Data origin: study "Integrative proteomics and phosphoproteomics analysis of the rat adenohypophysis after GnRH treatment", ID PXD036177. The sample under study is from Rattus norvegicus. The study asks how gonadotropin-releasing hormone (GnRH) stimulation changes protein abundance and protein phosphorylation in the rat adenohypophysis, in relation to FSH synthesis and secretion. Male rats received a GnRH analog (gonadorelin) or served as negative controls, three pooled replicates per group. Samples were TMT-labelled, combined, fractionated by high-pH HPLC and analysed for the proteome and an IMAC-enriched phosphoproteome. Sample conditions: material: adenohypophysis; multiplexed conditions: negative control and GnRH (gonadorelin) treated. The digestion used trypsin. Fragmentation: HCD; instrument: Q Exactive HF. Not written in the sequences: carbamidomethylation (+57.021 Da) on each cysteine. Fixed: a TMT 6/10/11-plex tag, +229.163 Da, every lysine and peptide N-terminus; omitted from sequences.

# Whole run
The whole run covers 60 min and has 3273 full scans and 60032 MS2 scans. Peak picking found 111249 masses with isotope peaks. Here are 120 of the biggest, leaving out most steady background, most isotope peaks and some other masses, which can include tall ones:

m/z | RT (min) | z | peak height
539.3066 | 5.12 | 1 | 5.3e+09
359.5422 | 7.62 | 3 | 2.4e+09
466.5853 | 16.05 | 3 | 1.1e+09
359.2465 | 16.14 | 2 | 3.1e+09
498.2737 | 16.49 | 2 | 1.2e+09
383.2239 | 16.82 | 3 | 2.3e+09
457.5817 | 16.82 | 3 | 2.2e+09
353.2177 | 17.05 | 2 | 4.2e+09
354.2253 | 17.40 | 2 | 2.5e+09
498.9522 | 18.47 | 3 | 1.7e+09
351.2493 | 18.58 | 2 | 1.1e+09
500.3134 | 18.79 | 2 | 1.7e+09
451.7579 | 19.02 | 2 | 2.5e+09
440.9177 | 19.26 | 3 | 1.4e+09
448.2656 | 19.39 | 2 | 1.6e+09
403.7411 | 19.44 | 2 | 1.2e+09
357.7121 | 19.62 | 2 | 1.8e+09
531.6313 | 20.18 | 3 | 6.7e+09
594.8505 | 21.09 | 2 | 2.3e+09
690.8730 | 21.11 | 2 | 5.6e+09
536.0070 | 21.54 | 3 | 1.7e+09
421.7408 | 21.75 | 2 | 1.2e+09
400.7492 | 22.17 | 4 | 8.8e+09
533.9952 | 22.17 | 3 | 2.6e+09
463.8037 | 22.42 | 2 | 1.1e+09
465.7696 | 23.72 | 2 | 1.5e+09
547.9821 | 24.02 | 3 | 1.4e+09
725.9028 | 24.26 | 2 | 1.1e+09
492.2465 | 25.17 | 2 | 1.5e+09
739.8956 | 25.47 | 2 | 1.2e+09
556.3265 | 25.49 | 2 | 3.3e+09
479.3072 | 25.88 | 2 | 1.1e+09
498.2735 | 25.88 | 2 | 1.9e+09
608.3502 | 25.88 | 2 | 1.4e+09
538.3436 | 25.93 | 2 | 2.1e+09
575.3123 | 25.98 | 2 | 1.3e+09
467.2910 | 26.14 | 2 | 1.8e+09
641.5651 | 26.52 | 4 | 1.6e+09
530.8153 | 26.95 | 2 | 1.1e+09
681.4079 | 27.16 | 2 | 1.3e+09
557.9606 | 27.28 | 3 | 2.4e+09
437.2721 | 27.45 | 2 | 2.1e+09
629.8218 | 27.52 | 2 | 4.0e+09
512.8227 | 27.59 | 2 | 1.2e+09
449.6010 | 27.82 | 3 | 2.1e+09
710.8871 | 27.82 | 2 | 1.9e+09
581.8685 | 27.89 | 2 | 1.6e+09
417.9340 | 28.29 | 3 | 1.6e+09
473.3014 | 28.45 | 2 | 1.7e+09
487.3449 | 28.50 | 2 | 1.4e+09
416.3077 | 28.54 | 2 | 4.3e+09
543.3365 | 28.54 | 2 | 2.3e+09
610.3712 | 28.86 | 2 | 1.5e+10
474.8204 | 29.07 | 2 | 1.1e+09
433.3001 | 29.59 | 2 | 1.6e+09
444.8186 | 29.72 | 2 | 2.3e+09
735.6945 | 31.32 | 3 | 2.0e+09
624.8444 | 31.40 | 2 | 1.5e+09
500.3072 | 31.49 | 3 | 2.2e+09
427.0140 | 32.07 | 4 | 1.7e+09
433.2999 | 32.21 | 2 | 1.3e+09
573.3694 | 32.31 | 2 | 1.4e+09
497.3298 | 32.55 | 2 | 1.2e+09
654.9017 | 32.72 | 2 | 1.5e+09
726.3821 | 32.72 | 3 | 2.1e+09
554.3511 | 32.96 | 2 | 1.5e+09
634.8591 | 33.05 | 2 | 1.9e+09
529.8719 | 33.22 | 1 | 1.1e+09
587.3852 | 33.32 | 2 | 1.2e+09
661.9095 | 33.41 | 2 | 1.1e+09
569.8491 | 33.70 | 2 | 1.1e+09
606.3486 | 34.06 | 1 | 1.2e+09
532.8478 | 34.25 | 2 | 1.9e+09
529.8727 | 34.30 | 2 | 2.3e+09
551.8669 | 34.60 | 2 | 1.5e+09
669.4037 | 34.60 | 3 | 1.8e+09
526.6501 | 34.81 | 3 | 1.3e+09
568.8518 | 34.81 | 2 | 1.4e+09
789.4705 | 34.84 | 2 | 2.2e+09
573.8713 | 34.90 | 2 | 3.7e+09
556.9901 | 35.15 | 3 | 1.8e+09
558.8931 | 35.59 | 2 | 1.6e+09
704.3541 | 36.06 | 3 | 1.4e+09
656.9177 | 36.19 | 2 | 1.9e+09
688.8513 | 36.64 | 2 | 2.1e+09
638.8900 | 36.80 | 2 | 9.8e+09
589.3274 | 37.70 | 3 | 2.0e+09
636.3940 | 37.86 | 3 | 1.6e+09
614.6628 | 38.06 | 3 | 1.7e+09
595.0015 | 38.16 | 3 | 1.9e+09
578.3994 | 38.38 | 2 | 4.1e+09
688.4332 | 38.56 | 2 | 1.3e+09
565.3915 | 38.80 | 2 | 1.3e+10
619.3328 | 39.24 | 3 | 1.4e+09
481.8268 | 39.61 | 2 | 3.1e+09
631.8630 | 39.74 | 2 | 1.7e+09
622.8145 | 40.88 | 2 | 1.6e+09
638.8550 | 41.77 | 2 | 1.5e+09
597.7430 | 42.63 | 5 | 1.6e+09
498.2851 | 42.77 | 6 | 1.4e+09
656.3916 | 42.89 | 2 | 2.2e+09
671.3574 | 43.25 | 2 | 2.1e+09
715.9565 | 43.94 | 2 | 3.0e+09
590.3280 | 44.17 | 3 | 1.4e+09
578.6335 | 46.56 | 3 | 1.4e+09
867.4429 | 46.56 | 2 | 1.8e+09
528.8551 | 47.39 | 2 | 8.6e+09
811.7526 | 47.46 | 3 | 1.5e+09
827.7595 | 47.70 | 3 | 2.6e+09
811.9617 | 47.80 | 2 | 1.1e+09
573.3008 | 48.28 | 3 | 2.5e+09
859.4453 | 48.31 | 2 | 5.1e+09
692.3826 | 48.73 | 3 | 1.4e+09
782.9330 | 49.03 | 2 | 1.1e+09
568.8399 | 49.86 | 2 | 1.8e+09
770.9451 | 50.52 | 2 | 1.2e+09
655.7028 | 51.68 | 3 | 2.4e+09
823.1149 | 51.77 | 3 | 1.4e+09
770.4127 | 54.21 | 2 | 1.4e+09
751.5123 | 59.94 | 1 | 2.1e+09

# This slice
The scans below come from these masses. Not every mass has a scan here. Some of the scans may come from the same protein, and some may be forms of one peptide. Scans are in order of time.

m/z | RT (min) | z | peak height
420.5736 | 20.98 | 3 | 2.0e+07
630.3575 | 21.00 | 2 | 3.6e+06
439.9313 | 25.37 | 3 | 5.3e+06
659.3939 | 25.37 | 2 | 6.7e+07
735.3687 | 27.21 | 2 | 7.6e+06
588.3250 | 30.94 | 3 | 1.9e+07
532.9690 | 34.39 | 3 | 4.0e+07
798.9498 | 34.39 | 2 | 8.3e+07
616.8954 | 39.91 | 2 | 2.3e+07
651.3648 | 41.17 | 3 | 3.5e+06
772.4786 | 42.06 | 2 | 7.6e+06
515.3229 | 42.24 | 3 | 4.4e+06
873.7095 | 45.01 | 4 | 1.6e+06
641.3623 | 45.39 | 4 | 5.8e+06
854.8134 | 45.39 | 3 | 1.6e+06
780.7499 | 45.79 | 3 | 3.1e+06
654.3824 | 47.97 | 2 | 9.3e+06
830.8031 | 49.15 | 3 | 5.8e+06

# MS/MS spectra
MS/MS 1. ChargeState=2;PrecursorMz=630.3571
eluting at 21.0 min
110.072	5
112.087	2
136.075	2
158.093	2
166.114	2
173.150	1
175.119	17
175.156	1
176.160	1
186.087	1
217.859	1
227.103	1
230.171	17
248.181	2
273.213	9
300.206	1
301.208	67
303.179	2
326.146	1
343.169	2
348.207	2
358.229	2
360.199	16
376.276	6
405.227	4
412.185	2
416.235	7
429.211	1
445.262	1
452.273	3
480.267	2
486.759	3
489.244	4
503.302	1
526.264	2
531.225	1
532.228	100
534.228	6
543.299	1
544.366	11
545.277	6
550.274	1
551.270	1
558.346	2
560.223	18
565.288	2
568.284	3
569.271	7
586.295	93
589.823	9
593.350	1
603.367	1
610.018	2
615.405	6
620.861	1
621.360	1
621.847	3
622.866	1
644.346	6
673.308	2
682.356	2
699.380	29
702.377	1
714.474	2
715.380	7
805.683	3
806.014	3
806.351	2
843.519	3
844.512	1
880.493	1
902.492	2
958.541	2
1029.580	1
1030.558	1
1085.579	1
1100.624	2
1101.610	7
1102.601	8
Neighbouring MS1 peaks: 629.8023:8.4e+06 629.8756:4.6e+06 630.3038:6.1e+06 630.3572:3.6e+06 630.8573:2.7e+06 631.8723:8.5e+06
Assignment: QSLHNYLR, strong
From: Nucleolar protein 56 (Nop56, F7FCF9)
Marked peaks:
| m/z | ion |
|---|---|
| 175.119 | y1 |
| 702.377 | y5 |
| 902.492 | y7 |
| 358.229 | b1 |
| 445.262 | b2 |
| 558.346 | b3 |
| 348.207 | b4²⁺ |
| 405.227 | b5²⁺ |
| 486.759 | b6²⁺ |
| 543.299 | b7²⁺ |
| 158.093 | y1-NH3 |
| 621.360 | precursor-H2O²⁺ |
| 621.847 | precursor-NH3²⁺ |
| 110.072 | imm(H) |
| 112.087 | imm(R-NH3) |
| 136.075 | imm(Y) |
| 230.171 | cleaved tag |
Likely co-fragmented peptide: ADEVAPAK, charge 2, m/z 629.88; its peaks: y1 376.276, b2 416.235, y3 544.366, b3 545.277, y4 615.405, b4 644.346, y5 714.474, b5 715.380, y6 843.519, y7 958.541

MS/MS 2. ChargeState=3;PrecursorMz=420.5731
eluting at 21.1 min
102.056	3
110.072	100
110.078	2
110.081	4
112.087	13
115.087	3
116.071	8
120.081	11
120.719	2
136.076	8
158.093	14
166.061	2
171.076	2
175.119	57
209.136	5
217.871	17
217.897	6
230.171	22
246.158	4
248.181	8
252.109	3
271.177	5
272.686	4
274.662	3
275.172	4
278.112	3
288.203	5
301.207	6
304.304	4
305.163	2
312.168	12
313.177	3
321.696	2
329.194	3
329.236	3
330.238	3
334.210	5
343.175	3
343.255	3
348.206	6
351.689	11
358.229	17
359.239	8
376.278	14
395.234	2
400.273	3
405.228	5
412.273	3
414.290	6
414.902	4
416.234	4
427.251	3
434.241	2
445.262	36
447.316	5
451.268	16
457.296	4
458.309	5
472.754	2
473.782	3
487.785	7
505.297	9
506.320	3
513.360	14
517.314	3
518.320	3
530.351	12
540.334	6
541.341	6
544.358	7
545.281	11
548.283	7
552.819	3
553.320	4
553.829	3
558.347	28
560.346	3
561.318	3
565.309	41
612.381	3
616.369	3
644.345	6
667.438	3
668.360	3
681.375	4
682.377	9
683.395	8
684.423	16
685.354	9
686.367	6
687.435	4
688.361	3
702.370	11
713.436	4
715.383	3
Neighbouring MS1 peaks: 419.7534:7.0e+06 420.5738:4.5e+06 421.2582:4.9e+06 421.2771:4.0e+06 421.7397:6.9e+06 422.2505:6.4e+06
The same neutral mass as scan 1, in a different charge state and at about the same time. Shared peaks include that scan's b1, b2, b3, b4²⁺, b5²⁺, y1 and y5.
Assignment: QSLHNYLR, very strong
From: Nucleolar protein 56 (Nop56, F7FCF9)
Marked peaks:
| m/z | ion |
|---|---|
| 175.119 | y1 |
| 288.203 | y2 |
| 451.268 | y3 |
| 565.309 | y4 |
| 702.370 | y5 |
| 351.689 | y5²⁺ |
| 358.229 | b1 |
| 445.262 | b2 |
| 558.347 | b3 |
| 348.206 | b4²⁺ |
| 405.228 | b5²⁺ |
| 158.093 | y1-NH3 |
| 271.177 | y2-NH3 |
| 434.241 | y3-NH3 |
| 548.283 | y4-NH3 |
| 343.175 | y5-NH3²⁺ |
| 427.251 | b2-H2O |
| 540.334 | b3-H2O |
| 330.238 | a1 |
| 530.351 | a3 |
| 414.902 | precursor-NH3³⁺ |
| 252.109 | int. HN |
| 278.112 | int. NY |
| 110.072 | imm(H) |
| 112.087 | imm(R-NH3) |
| 136.076 | imm(Y) |
| 230.171 | cleaved tag |

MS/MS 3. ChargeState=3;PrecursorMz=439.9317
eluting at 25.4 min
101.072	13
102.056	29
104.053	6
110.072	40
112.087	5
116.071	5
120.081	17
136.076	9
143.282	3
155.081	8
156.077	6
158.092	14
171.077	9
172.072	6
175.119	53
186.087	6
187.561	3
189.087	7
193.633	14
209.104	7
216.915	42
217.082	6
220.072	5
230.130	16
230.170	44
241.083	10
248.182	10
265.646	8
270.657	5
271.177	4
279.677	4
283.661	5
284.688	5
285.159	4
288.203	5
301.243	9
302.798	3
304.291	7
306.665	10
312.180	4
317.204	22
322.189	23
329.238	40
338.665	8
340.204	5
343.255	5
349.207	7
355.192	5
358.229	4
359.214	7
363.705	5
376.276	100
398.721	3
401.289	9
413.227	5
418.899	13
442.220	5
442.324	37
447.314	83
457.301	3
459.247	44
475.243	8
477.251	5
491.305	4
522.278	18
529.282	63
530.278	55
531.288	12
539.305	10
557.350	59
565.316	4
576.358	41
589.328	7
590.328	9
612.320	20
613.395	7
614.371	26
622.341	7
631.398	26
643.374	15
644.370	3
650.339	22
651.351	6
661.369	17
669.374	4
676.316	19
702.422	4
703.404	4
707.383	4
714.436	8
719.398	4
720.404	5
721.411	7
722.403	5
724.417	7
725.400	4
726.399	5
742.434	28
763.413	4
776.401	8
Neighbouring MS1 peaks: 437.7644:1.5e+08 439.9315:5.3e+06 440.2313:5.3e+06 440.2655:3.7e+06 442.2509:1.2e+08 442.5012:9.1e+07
Assignment: VLDGQEAK, very strong
From: Methylglutaconyl-CoA hydratase, mitochondrial (Auh, F1LU71)
Marked peaks:
| m/z | ion |
|---|---|
| 376.276 | y1 |
| 447.314 | y2 |
| 576.358 | y3 |
| 329.238 | b1 |
| 442.324 | b2 |
| 557.350 | b3 |
| 614.371 | b4 |
| 742.434 | b5 |
| 279.677 | y3-H2O²⁺ |
| 724.417 | b5-H2O |
| 725.400 | b5-NH3 |
| 301.243 | a1 |
| 714.436 | a5 |
| 101.072 | imm(Q) |
| 102.056 | imm(E) |
| 230.170 | cleaved tag |

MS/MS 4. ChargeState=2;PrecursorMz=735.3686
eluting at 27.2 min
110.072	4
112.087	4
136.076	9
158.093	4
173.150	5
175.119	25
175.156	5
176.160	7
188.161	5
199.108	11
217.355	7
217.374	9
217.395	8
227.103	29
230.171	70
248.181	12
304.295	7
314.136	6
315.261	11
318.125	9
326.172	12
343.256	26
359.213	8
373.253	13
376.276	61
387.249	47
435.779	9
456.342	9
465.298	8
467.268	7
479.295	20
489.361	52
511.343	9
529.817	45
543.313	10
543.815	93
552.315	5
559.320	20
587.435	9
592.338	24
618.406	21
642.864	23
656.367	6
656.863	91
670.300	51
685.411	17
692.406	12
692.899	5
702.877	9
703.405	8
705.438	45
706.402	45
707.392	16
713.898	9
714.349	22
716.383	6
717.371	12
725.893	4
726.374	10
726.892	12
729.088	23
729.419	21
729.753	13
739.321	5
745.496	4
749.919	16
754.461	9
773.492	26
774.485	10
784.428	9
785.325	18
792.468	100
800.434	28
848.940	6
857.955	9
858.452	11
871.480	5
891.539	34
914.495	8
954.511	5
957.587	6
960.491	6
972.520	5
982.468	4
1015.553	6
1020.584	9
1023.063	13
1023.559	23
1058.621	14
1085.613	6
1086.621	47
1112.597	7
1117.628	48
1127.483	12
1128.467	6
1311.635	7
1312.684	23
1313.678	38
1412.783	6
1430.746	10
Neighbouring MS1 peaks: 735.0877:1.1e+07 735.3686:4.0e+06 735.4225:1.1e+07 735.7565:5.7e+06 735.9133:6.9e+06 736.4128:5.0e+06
Assignment: IINDN[Deamidated]ATYCR, strong
From: Nucleolar protein 56 (Nop56, F7FCF9)
Marked peaks:
| m/z | ion |
|---|---|
| 175.119 | y1 |
| 670.300 | y5 |
| 785.325 | y6 |
| 1127.483 | y9 |
| 343.256 | b1 |
| 456.342 | b2 |
| 685.411 | b4 |
| 800.434 | b5 |
| 871.480 | b6 |
| 972.520 | b7 |
| 158.093 | y1-NH3 |
| 318.125 | y2-NH3 |
| 954.511 | b7-H2O |
| 315.261 | a1 |
| 726.374 | precursor-H2O²⁺ |
| 112.087 | imm(R-NH3) |
| 136.076 | imm(Y) |
| 230.171 | cleaved tag |

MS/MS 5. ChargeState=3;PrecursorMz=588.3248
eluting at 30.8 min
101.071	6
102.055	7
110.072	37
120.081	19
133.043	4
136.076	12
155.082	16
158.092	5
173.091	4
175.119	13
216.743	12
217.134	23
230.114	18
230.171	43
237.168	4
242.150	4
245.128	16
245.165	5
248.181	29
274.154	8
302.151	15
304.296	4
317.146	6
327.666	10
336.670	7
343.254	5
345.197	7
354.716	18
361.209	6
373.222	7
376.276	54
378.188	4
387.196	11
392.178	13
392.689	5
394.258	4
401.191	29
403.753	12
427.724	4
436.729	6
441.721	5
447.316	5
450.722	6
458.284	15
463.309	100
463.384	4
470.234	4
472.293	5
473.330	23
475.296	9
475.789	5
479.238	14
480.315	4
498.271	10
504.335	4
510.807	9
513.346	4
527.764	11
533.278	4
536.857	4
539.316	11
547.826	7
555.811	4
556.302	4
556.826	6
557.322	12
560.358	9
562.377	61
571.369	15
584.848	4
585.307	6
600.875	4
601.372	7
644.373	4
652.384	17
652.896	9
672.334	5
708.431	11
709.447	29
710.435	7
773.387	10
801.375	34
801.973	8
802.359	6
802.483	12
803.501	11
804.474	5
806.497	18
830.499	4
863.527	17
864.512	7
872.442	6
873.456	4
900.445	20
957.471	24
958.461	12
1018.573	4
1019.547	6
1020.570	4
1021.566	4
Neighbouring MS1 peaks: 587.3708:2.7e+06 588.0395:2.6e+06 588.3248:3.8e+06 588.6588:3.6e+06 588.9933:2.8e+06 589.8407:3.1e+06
Assignment: MHSSEVGPFVSK, very strong
From: Methylglutaconyl-CoA hydratase, mitochondrial (Auh, F1LU71)
Marked peaks:
| m/z | ion |
|---|---|
| 376.276 | y1 |
| 463.309 | y2 |
| 562.377 | y3 |
| 709.447 | y4 |
| 806.497 | y5 |
| 403.753 | y5²⁺ |
| 863.527 | y6 |
| 361.209 | b1 |
| 498.271 | b2 |
| 585.307 | b3 |
| 672.334 | b4 |
| 336.670 | b4²⁺ |
| 801.375 | b5 |
| 401.191 | b5²⁺ |
| 900.445 | b6 |
| 450.722 | b6²⁺ |
| 957.471 | b7 |
| 479.238 | b7²⁺ |
| 527.764 | b8²⁺ |
| 327.666 | b4-H2O²⁺ |
| 441.721 | b6-H2O²⁺ |
| 470.234 | b7-H2O²⁺ |
| 773.387 | a5 |
| 155.082 | int. GP |
| 217.134 | int. PF-CO |
| 245.128 | int. PF |
| 302.151 | int. GPF |
| 102.055 | imm(E) |
| 110.072 | imm(H) |
| 120.081 | imm(F) |
| 230.171 | cleaved tag |

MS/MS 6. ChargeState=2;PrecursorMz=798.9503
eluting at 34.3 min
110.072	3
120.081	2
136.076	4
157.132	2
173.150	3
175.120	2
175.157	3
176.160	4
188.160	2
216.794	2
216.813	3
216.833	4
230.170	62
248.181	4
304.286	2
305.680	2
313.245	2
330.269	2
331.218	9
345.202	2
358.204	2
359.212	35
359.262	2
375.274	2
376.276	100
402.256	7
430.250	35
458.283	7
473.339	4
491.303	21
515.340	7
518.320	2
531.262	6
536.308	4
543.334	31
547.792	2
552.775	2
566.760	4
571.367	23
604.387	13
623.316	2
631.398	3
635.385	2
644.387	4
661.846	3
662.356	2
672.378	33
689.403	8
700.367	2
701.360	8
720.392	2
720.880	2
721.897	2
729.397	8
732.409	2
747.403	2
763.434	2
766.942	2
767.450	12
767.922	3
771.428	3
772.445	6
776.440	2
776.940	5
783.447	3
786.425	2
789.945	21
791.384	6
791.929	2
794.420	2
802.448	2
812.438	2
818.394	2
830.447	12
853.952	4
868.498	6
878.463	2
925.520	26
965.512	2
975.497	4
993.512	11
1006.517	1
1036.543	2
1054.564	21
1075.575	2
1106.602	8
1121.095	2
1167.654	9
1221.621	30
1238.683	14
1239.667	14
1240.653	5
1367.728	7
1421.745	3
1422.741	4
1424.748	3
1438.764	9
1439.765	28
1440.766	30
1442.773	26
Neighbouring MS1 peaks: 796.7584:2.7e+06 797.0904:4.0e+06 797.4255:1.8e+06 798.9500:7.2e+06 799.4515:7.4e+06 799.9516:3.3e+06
Assignment: EAIEGTYIDK, very strong
From: Small ribosomal subunit protein uS17 (Rps11, P62282)
Marked peaks:
| m/z | ion |
|---|---|
| 376.276 | y1 |
| 491.303 | y2 |
| 604.387 | y3 |
| 767.450 | y4 |
| 868.498 | y5 |
| 925.520 | y6 |
| 1054.564 | y7 |
| 1167.654 | y8 |
| 1238.683 | y9 |
| 359.212 | b1 |
| 430.250 | b2 |
| 543.334 | b3 |
| 672.378 | b4 |
| 729.397 | b5 |
| 830.447 | b6 |
| 993.512 | b7 |
| 1106.602 | b8 |
| 1221.621 | b9 |
| 1036.543 | y7-H2O |
| 812.438 | b6-H2O |
| 975.497 | b7-H2O |
| 331.218 | a1 |
| 402.256 | a2 |
| 515.340 | a3 |
| 802.448 | a6 |
| 965.512 | a7 |
| 789.945 | precursor-H2O²⁺ |
| 136.076 | imm(Y) |
| 230.170 | cleaved tag |

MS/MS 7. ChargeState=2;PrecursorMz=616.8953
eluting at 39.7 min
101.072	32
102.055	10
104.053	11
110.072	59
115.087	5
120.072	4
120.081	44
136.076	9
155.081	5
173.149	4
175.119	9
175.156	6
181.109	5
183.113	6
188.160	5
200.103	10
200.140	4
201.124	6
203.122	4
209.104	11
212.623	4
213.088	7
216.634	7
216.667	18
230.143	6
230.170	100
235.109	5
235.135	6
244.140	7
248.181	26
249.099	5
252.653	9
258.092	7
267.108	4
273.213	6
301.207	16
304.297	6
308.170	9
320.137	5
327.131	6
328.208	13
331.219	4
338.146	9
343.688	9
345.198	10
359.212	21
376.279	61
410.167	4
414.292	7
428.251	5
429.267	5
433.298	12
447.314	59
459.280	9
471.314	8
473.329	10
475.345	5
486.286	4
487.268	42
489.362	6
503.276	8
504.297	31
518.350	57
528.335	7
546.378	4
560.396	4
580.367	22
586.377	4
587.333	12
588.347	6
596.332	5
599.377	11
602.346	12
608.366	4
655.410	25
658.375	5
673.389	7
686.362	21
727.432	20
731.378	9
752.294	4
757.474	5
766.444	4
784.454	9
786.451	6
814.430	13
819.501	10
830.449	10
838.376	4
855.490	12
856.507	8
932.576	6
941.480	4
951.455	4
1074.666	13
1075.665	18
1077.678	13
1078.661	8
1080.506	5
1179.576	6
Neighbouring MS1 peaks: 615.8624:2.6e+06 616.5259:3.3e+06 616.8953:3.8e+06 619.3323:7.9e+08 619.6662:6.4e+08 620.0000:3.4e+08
Assignment: AIGMALAK, very strong
From: Methylglutaconyl-CoA hydratase, mitochondrial (Auh, F1LU71)
Marked peaks:
| m/z | ion |
|---|---|
| 376.279 | y1 |
| 447.314 | y2 |
| 560.396 | y3 |
| 819.501 | y6 |
| 932.576 | y7 |
| 301.207 | b1 |
| 414.292 | b2 |
| 471.314 | b3 |
| 602.346 | b4 |
| 673.389 | b5 |
| 273.213 | a1 |
| 104.053 | imm(M) |
| 230.170 | cleaved tag |

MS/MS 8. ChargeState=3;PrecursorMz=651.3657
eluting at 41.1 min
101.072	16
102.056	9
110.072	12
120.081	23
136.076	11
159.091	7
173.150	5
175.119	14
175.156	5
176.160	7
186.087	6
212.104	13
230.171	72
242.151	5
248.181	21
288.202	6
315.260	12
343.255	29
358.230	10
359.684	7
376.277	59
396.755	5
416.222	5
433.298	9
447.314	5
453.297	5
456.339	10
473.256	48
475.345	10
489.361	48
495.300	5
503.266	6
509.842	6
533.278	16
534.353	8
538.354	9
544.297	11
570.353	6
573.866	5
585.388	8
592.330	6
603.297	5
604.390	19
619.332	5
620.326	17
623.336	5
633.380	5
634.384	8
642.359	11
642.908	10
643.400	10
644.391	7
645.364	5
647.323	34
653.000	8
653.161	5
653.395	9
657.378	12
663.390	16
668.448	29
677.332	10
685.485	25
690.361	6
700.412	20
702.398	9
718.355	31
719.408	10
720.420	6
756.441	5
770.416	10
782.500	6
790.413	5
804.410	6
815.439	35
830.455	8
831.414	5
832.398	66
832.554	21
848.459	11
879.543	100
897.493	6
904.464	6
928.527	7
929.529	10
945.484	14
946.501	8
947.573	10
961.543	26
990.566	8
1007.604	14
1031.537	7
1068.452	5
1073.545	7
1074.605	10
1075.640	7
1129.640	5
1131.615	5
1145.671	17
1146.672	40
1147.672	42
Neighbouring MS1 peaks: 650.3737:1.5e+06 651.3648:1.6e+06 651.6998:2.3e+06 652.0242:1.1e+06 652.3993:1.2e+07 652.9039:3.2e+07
Assignment: SSENANIQPNPGLILR, very strong
From: Mediator of RNA polymerase II transcription subunit 24 (Med24, Q4V8B3)
Marked peaks:
| m/z | ion |
|---|---|
| 175.119 | y1 |
| 288.202 | y2 |
| 668.448 | y6 |
| 782.500 | y7 |
| 879.543 | y8 |
| 1007.604 | y9 |
| 653.395 | y12²⁺ |
| 533.278 | b3 |
| 647.323 | b4 |
| 718.355 | b5 |
| 832.398 | b6 |
| 945.484 | b7 |
| 1073.545 | b8 |
| 990.566 | y9-NH3 |
| 690.361 | a5 |
| 804.410 | a6 |
| 645.364 | precursor-H2O³⁺ |
| 101.072 | imm(Q) |
| 102.056 | imm(E) |
| 230.171 | cleaved tag |

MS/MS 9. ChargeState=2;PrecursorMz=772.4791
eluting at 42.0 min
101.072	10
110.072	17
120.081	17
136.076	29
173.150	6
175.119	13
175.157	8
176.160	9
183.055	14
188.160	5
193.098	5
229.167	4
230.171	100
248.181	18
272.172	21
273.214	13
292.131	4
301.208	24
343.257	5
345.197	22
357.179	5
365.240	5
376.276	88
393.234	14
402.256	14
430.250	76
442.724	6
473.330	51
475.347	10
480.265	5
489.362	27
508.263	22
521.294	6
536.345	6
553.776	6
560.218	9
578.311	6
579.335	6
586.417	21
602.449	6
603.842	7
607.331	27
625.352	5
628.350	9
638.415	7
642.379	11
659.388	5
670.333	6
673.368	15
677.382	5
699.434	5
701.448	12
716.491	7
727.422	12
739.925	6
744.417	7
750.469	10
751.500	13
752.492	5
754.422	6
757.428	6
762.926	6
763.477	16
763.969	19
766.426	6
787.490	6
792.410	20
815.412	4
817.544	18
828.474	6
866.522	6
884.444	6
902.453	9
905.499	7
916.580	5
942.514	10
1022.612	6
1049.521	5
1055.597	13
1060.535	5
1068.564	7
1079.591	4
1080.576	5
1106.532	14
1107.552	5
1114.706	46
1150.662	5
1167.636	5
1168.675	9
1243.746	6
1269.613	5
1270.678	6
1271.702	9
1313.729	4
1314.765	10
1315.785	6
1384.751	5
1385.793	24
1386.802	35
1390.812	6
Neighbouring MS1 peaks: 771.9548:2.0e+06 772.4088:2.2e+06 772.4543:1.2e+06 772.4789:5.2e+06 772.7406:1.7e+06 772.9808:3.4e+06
Assignment: AEPTVTNILK, very strong
From: Mediator of RNA polymerase II transcription subunit 24 (Med24, Q4V8B3)
Marked peaks:
| m/z | ion |
|---|---|
| 376.276 | y1 |
| 489.362 | y2 |
| 602.449 | y3 |
| 716.491 | y4 |
| 817.544 | y5 |
| 1114.706 | y8 |
| 1243.746 | y9 |
| 301.208 | b1 |
| 430.250 | b2 |
| 628.350 | b4 |
| 727.422 | b5 |
| 828.474 | b6 |
| 942.514 | b7 |
| 1055.597 | b8 |
| 1168.675 | b9 |
| 1150.662 | b9-H2O |
| 273.214 | a1 |
| 402.256 | a2 |
| 763.477 | precursor-H2O²⁺ |
| 763.969 | precursor-NH3²⁺ |
| 230.171 | cleaved tag |

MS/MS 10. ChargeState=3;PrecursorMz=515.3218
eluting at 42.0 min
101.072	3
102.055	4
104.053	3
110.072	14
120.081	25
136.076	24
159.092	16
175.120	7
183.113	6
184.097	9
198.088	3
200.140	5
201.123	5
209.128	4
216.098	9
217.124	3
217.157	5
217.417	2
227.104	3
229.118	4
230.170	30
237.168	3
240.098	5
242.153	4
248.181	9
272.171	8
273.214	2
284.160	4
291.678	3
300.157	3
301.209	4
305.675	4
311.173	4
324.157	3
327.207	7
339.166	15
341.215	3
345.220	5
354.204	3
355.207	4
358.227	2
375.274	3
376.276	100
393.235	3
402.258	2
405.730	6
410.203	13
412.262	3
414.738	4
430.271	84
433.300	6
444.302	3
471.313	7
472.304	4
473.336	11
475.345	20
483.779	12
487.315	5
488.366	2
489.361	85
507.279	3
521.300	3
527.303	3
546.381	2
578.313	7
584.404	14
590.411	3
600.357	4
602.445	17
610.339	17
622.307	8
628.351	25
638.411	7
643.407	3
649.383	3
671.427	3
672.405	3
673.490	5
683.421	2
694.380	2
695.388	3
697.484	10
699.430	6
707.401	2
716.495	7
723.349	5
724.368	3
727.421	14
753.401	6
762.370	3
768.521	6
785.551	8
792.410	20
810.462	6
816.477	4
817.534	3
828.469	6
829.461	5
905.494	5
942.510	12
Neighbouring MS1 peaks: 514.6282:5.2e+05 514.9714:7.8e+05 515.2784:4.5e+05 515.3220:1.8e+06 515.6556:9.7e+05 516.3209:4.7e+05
Same neutral mass as scan 9, at another charge and at about the same time. The peaks in common include scan 9's b5, b6, b7, y1, y2, y3, y4 and y5.
Assignment: AEPTVTNILK, very strong
From: Mediator of RNA polymerase II transcription subunit 24 (Med24, Q4V8B3)
Marked peaks:
| m/z | ion |
|---|---|
| 376.276 | y1 |
| 489.361 | y2 |
| 602.445 | y3 |
| 716.495 | y4 |
| 817.534 | y5 |
| 301.209 | b1 |
| 527.303 | b3 |
| 628.351 | b4 |
| 727.421 | b5 |
| 828.469 | b6 |
| 942.510 | b7 |
| 610.339 | b4-H2O |
| 810.462 | b6-H2O |
| 273.214 | a1 |
| 402.258 | a2 |
| 600.357 | a4 |
| 699.430 | a5 |
| 102.055 | imm(E) |
| 230.170 | cleaved tag |

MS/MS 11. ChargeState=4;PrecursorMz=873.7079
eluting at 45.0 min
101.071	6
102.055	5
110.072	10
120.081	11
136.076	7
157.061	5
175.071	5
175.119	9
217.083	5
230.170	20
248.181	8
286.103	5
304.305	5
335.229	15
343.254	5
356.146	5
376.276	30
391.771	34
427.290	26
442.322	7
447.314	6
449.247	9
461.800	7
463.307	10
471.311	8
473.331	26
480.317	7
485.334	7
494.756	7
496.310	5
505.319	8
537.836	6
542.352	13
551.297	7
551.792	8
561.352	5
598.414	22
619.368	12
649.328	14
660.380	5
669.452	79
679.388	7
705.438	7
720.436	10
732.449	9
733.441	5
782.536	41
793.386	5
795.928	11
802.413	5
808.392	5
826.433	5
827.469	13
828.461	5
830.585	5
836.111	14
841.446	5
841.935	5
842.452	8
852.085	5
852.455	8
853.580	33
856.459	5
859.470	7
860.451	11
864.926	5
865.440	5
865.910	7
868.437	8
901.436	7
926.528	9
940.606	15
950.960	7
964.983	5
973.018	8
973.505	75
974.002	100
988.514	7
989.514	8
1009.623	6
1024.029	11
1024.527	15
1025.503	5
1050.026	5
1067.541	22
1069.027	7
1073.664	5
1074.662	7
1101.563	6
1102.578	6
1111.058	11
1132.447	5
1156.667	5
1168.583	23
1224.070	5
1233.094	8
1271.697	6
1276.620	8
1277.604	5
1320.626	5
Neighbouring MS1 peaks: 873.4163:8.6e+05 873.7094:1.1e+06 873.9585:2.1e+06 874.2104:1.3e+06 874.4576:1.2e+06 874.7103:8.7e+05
Assignment: LAALALASSEN[Deamidated]SSTPEECEEVNEKPK, strong
From: Nucleolar protein 56 (Nop56, F7FCF9)
Marked peaks:
| m/z | ion |
|---|---|
| 376.276 | y1 |
| 473.331 | y2 |
| 830.585 | y3 |
| 480.317 | y4²⁺ |
| 1073.664 | y5 |
| 795.928 | y9²⁺ |
| 860.451 | y10²⁺ |
| 973.505 | y12²⁺ |
| 649.328 | y12³⁺ |
| 1024.029 | y13²⁺ |
| 1067.541 | y14²⁺ |
| 1111.058 | y15²⁺ |
| 1168.583 | y16²⁺ |
| 1233.094 | y17²⁺ |
| 1276.620 | y18²⁺ |
| 343.254 | b1 |
| 485.334 | b3 |
| 598.414 | b4 |
| 669.452 | b5 |
| 782.536 | b6 |
| 853.580 | b7 |
| 940.606 | b8 |
| 1156.667 | b10 |
| 1271.697 | b11 |
| 471.311 | y4-H2O²⁺ |
| 964.983 | y12-NH3²⁺ |
| 1224.070 | y17-H2O²⁺ |
| 1009.623 | b9-H2O |
| 157.061 | int. SS-H2O |
| 175.071 | int. SS |
| 217.083 | int. SE |
| 356.146 | int. PEE |
| 102.055 | imm(E) |
| 230.170 | cleaved tag |
| 974.002 | y12²⁺ 13C |
| 1024.527 | y13²⁺ 13C |
| 1074.662 | y5 13C |

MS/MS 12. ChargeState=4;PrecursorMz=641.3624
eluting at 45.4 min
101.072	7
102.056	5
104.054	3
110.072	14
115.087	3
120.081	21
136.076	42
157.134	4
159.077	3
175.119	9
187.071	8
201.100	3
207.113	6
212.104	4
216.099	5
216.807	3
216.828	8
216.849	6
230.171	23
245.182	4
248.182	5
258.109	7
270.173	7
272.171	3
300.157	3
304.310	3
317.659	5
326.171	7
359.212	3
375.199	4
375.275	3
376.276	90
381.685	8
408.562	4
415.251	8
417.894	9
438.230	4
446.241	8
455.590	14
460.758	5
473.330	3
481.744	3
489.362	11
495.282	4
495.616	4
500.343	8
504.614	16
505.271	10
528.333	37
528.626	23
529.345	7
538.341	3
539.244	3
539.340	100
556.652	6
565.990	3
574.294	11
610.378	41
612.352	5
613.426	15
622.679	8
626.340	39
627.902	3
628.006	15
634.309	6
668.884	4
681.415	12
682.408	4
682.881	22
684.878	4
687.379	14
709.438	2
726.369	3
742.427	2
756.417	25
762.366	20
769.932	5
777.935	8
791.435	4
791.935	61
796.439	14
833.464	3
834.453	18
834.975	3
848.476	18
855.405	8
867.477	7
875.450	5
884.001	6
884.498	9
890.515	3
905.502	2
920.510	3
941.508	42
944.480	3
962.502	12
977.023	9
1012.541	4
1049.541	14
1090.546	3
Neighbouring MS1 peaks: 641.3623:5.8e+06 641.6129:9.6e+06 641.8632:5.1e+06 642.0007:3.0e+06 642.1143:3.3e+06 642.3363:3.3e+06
Assignment: ELYERPPHLFAIADAAYK, very strong
From: Unconventional myosin-Id (Myo1d, Q63357)
Marked peaks:
| m/z | ion |
|---|---|
| 376.276 | y1 |
| 539.340 | y2 |
| 270.173 | y2²⁺ |
| 610.378 | y3 |
| 681.415 | y4 |
| 796.439 | y5 |
| 867.477 | y6 |
| 359.212 | b1 |
| 920.510 | b5 |
| 460.758 | b5²⁺ |
| 626.340 | b8²⁺ |
| 417.894 | b8³⁺ |
| 682.881 | b9²⁺ |
| 455.590 | b9³⁺ |
| 756.417 | b10²⁺ |
| 504.614 | b10³⁺ |
| 791.935 | b11²⁺ |
| 848.476 | b12²⁺ |
| 565.990 | b12³⁺ |
| 884.001 | b13²⁺ |
| 941.508 | b14²⁺ |
| 628.006 | b14³⁺ |
| 977.023 | b15²⁺ |
| 1012.541 | b16²⁺ |
| 159.077 | int. AD-CO |
| 187.071 | int. AD |
| 258.109 | int. ADA |
| 300.157 | int. IAD |
| 102.056 | imm(E) |
| 110.072 | imm(H) |
| 120.081 | imm(F) |
| 136.076 | imm(Y) |
| 230.171 | cleaved tag |
| 884.498 | b13²⁺ 13C |
Likely co-fragmented peptide: QM[Oxidation]EQISQFLQAAER, charge 3, m/z 642.00; its peaks: y1 175.119, y3 375.199, y5 574.294, b3 634.309, y6 687.379, b4 762.366, y7 834.453, b5 875.450, y8 962.502, y9 1049.541, b7 1090.546

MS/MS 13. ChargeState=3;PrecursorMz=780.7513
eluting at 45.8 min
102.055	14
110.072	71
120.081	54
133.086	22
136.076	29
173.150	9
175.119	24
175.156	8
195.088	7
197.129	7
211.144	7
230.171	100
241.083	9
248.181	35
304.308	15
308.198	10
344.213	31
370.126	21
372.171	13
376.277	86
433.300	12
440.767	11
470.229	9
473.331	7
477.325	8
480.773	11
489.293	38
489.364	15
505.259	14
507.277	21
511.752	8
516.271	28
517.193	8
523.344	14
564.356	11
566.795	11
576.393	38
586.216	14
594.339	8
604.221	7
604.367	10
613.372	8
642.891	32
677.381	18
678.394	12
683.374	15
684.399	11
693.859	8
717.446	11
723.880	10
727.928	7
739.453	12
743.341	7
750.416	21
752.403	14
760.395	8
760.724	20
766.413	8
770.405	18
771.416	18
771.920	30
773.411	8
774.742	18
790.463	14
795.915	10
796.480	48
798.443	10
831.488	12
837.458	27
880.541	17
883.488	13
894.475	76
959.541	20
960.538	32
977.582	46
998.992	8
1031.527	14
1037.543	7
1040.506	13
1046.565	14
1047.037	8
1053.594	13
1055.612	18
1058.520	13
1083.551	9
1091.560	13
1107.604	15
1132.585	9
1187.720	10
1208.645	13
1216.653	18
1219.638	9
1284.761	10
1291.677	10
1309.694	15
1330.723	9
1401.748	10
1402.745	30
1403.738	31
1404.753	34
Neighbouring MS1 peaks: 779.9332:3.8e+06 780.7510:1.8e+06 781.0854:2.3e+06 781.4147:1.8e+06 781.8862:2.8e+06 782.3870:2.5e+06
Assignment: FINLNEFTTHGSGESTK, very strong
From: Mediator of RNA polymerase II transcription subunit 24 (Med24, Q4V8B3)
Marked peaks:
| m/z | ion |
|---|---|
| 376.277 | y1 |
| 477.325 | y2 |
| 564.356 | y3 |
| 750.416 | y5 |
| 837.458 | y6 |
| 894.475 | y7 |
| 1031.527 | y8 |
| 516.271 | y8²⁺ |
| 1132.585 | y9 |
| 566.795 | y9²⁺ |
| 604.367 | b3 |
| 717.446 | b4 |
| 831.488 | b5 |
| 960.538 | b6 |
| 1107.604 | b7 |
| 1208.645 | b8 |
| 1309.694 | b9 |
| 723.880 | b10²⁺ |
| 752.403 | b11²⁺ |
| 795.915 | b12²⁺ |
| 1291.677 | b9-H2O |
| 774.742 | precursor-H2O³⁺ |
| 102.055 | imm(E) |
| 110.072 | imm(H) |
| 120.081 | imm(F) |
| 230.171 | cleaved tag |
Likely co-fragmented peptide: NYGLLSCFK, charge 2, m/z 780.44; its peaks: b2 507.277, y2 523.344, b4 677.381, y3 683.374, y4 770.405, b5 790.463, y5 883.488, y7 1053.594

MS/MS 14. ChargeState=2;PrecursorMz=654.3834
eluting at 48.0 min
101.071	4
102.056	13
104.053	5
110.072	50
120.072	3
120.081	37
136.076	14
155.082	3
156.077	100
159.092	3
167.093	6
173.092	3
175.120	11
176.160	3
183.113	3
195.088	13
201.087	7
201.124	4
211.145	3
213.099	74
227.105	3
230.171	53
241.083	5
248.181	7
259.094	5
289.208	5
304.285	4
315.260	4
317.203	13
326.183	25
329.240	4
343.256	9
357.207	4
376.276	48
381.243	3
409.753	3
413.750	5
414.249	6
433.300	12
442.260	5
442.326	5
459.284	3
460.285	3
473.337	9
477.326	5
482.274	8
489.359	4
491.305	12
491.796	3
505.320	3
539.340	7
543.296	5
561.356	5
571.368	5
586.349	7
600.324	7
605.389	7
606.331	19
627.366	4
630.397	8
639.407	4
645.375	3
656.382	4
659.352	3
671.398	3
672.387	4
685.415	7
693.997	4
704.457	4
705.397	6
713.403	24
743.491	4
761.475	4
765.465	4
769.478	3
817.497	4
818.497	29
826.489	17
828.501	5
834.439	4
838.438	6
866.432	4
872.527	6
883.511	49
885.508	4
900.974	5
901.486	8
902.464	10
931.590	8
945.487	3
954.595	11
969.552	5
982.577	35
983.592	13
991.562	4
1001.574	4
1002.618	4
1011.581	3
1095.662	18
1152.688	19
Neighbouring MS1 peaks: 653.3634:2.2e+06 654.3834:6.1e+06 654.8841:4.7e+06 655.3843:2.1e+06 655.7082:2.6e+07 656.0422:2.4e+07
Assignment: SPEGLLGVLGH, very strong
From: Mediator of RNA polymerase II transcription subunit 24 (Med24, Q4V8B3)
Marked peaks:
| m/z | ion |
|---|---|
| 156.077 | y1 |
| 213.099 | y2 |
| 326.183 | y3 |
| 482.274 | y5 |
| 765.465 | y8 |
| 991.562 | y10 |
| 317.203 | b1 |
| 543.296 | b3 |
| 600.324 | b4 |
| 713.403 | b5 |
| 826.489 | b6 |
| 883.511 | b7 |
| 982.577 | b8 |
| 1095.662 | b9 |
| 1152.688 | b10 |
| 195.088 | y2-H2O |
| 289.208 | a1 |
| 645.375 | precursor-H2O²⁺ |
| 227.105 | int. PE |
| 102.056 | imm(E) |
| 110.072 | imm(H) |
| 230.171 | cleaved tag |

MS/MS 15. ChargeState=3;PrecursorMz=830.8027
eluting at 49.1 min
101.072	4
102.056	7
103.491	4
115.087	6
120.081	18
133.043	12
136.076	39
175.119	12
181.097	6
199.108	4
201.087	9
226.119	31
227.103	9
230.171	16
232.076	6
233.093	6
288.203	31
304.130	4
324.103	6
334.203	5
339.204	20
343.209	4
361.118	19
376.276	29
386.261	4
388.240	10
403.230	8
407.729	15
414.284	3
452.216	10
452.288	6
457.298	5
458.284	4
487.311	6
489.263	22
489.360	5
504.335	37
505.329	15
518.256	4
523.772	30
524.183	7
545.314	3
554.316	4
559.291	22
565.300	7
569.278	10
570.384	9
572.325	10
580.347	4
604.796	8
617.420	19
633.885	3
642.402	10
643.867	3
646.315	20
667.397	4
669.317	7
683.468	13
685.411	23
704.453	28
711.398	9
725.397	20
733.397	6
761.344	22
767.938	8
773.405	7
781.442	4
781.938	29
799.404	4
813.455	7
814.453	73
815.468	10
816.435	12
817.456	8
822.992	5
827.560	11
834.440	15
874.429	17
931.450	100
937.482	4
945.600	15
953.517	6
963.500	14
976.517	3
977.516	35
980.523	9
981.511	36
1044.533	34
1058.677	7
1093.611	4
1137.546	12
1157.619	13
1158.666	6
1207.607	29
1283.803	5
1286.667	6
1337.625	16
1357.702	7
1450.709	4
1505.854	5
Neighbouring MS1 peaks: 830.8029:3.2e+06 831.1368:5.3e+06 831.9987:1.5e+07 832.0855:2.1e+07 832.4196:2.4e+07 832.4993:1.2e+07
Assignment: DISTSTFPEPQLLQSIQK, very strong
From: Ac2-233 (Igtp, Q7TPJ1)
Marked peaks:
| m/z | ion |
|---|---|
| 376.276 | y1 |
| 504.335 | y2 |
| 617.420 | y3 |
| 704.453 | y4 |
| 945.600 | y6 |
| 1058.677 | y7 |
| 1283.803 | y9 |
| 642.402 | y9²⁺ |
| 458.284 | b2 |
| 545.314 | b3 |
| 733.397 | b5 |
| 834.440 | b6 |
| 981.511 | b7 |
| 1207.607 | b9 |
| 487.311 | y2-NH3 |
| 633.885 | y9-NH3²⁺ |
| 816.435 | b6-H2O |
| 963.500 | b7-H2O |
| 1286.667 | b10-H2O |
| 953.517 | a7 |
| 339.204 | int. PQL |
| 452.216 | int. PEPQ |
| 452.288 | int. PQLL |
| 565.300 | int. PEPQL |
| 580.347 | int. PQLLQ |
| 101.072 | imm(Q) |
| 102.056 | imm(E) |
| 120.081 | imm(F) |
| 230.171 | cleaved tag |

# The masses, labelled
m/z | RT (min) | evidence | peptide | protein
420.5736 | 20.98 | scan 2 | QSLHNYLR | Nop56
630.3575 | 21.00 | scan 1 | QSLHNYLR | Nop56
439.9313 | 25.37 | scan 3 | VLDGQEAK | Auh
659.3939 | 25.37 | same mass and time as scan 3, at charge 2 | VLDGQEAK | Auh
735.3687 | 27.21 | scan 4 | IINDN[Deamidated]ATYCR | Nop56
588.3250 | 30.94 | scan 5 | MHSSEVGPFVSK | Auh
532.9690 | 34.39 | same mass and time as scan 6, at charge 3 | EAIEGTYIDK | Rps11
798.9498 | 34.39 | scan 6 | EAIEGTYIDK | Rps11
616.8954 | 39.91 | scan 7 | AIGMALAK | Auh
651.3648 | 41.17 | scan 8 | SSENANIQPNPGLILR | Med24
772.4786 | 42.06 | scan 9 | AEPTVTNILK | Med24
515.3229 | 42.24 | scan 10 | AEPTVTNILK | Med24
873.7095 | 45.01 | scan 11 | LAALALASSEN[Deamidated]SSTPEECEEVNEKPK | Nop56
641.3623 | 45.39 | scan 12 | ELYERPPHLFAIADAAYK | Myo1d
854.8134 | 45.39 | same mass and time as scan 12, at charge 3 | ELYERPPHLFAIADAAYK | Myo1d
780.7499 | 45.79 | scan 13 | FINLNEFTTHGSGESTK | Med24
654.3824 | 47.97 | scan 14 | SPEGLLGVLGH | Med24
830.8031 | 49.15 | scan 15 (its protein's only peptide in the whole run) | DISTSTFPEPQLLQSIQK | Igtp (rests on one peptide)

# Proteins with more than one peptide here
- Scans 1, 2, 4 and 11: 3 peptides of Nucleolar protein 56 (Nop56, F7FCF9). These scans cover residues 203-212, 279-286 and 454-479 of its 588 residues.
- Scans 3, 5 and 7: 3 peptides of Methylglutaconyl-CoA hydratase, mitochondrial (Auh, F1LU71). These scans cover residues 125-136, 203-210 and 218-225 of its 315 residues.
- Scans 8, 9, 10, 13 and 14: 4 peptides of Mediator of RNA polymerase II transcription subunit 24 (Med24, Q4V8B3). These scans cover residues 395-420, 429-439 and 466-482 of its 987 residues.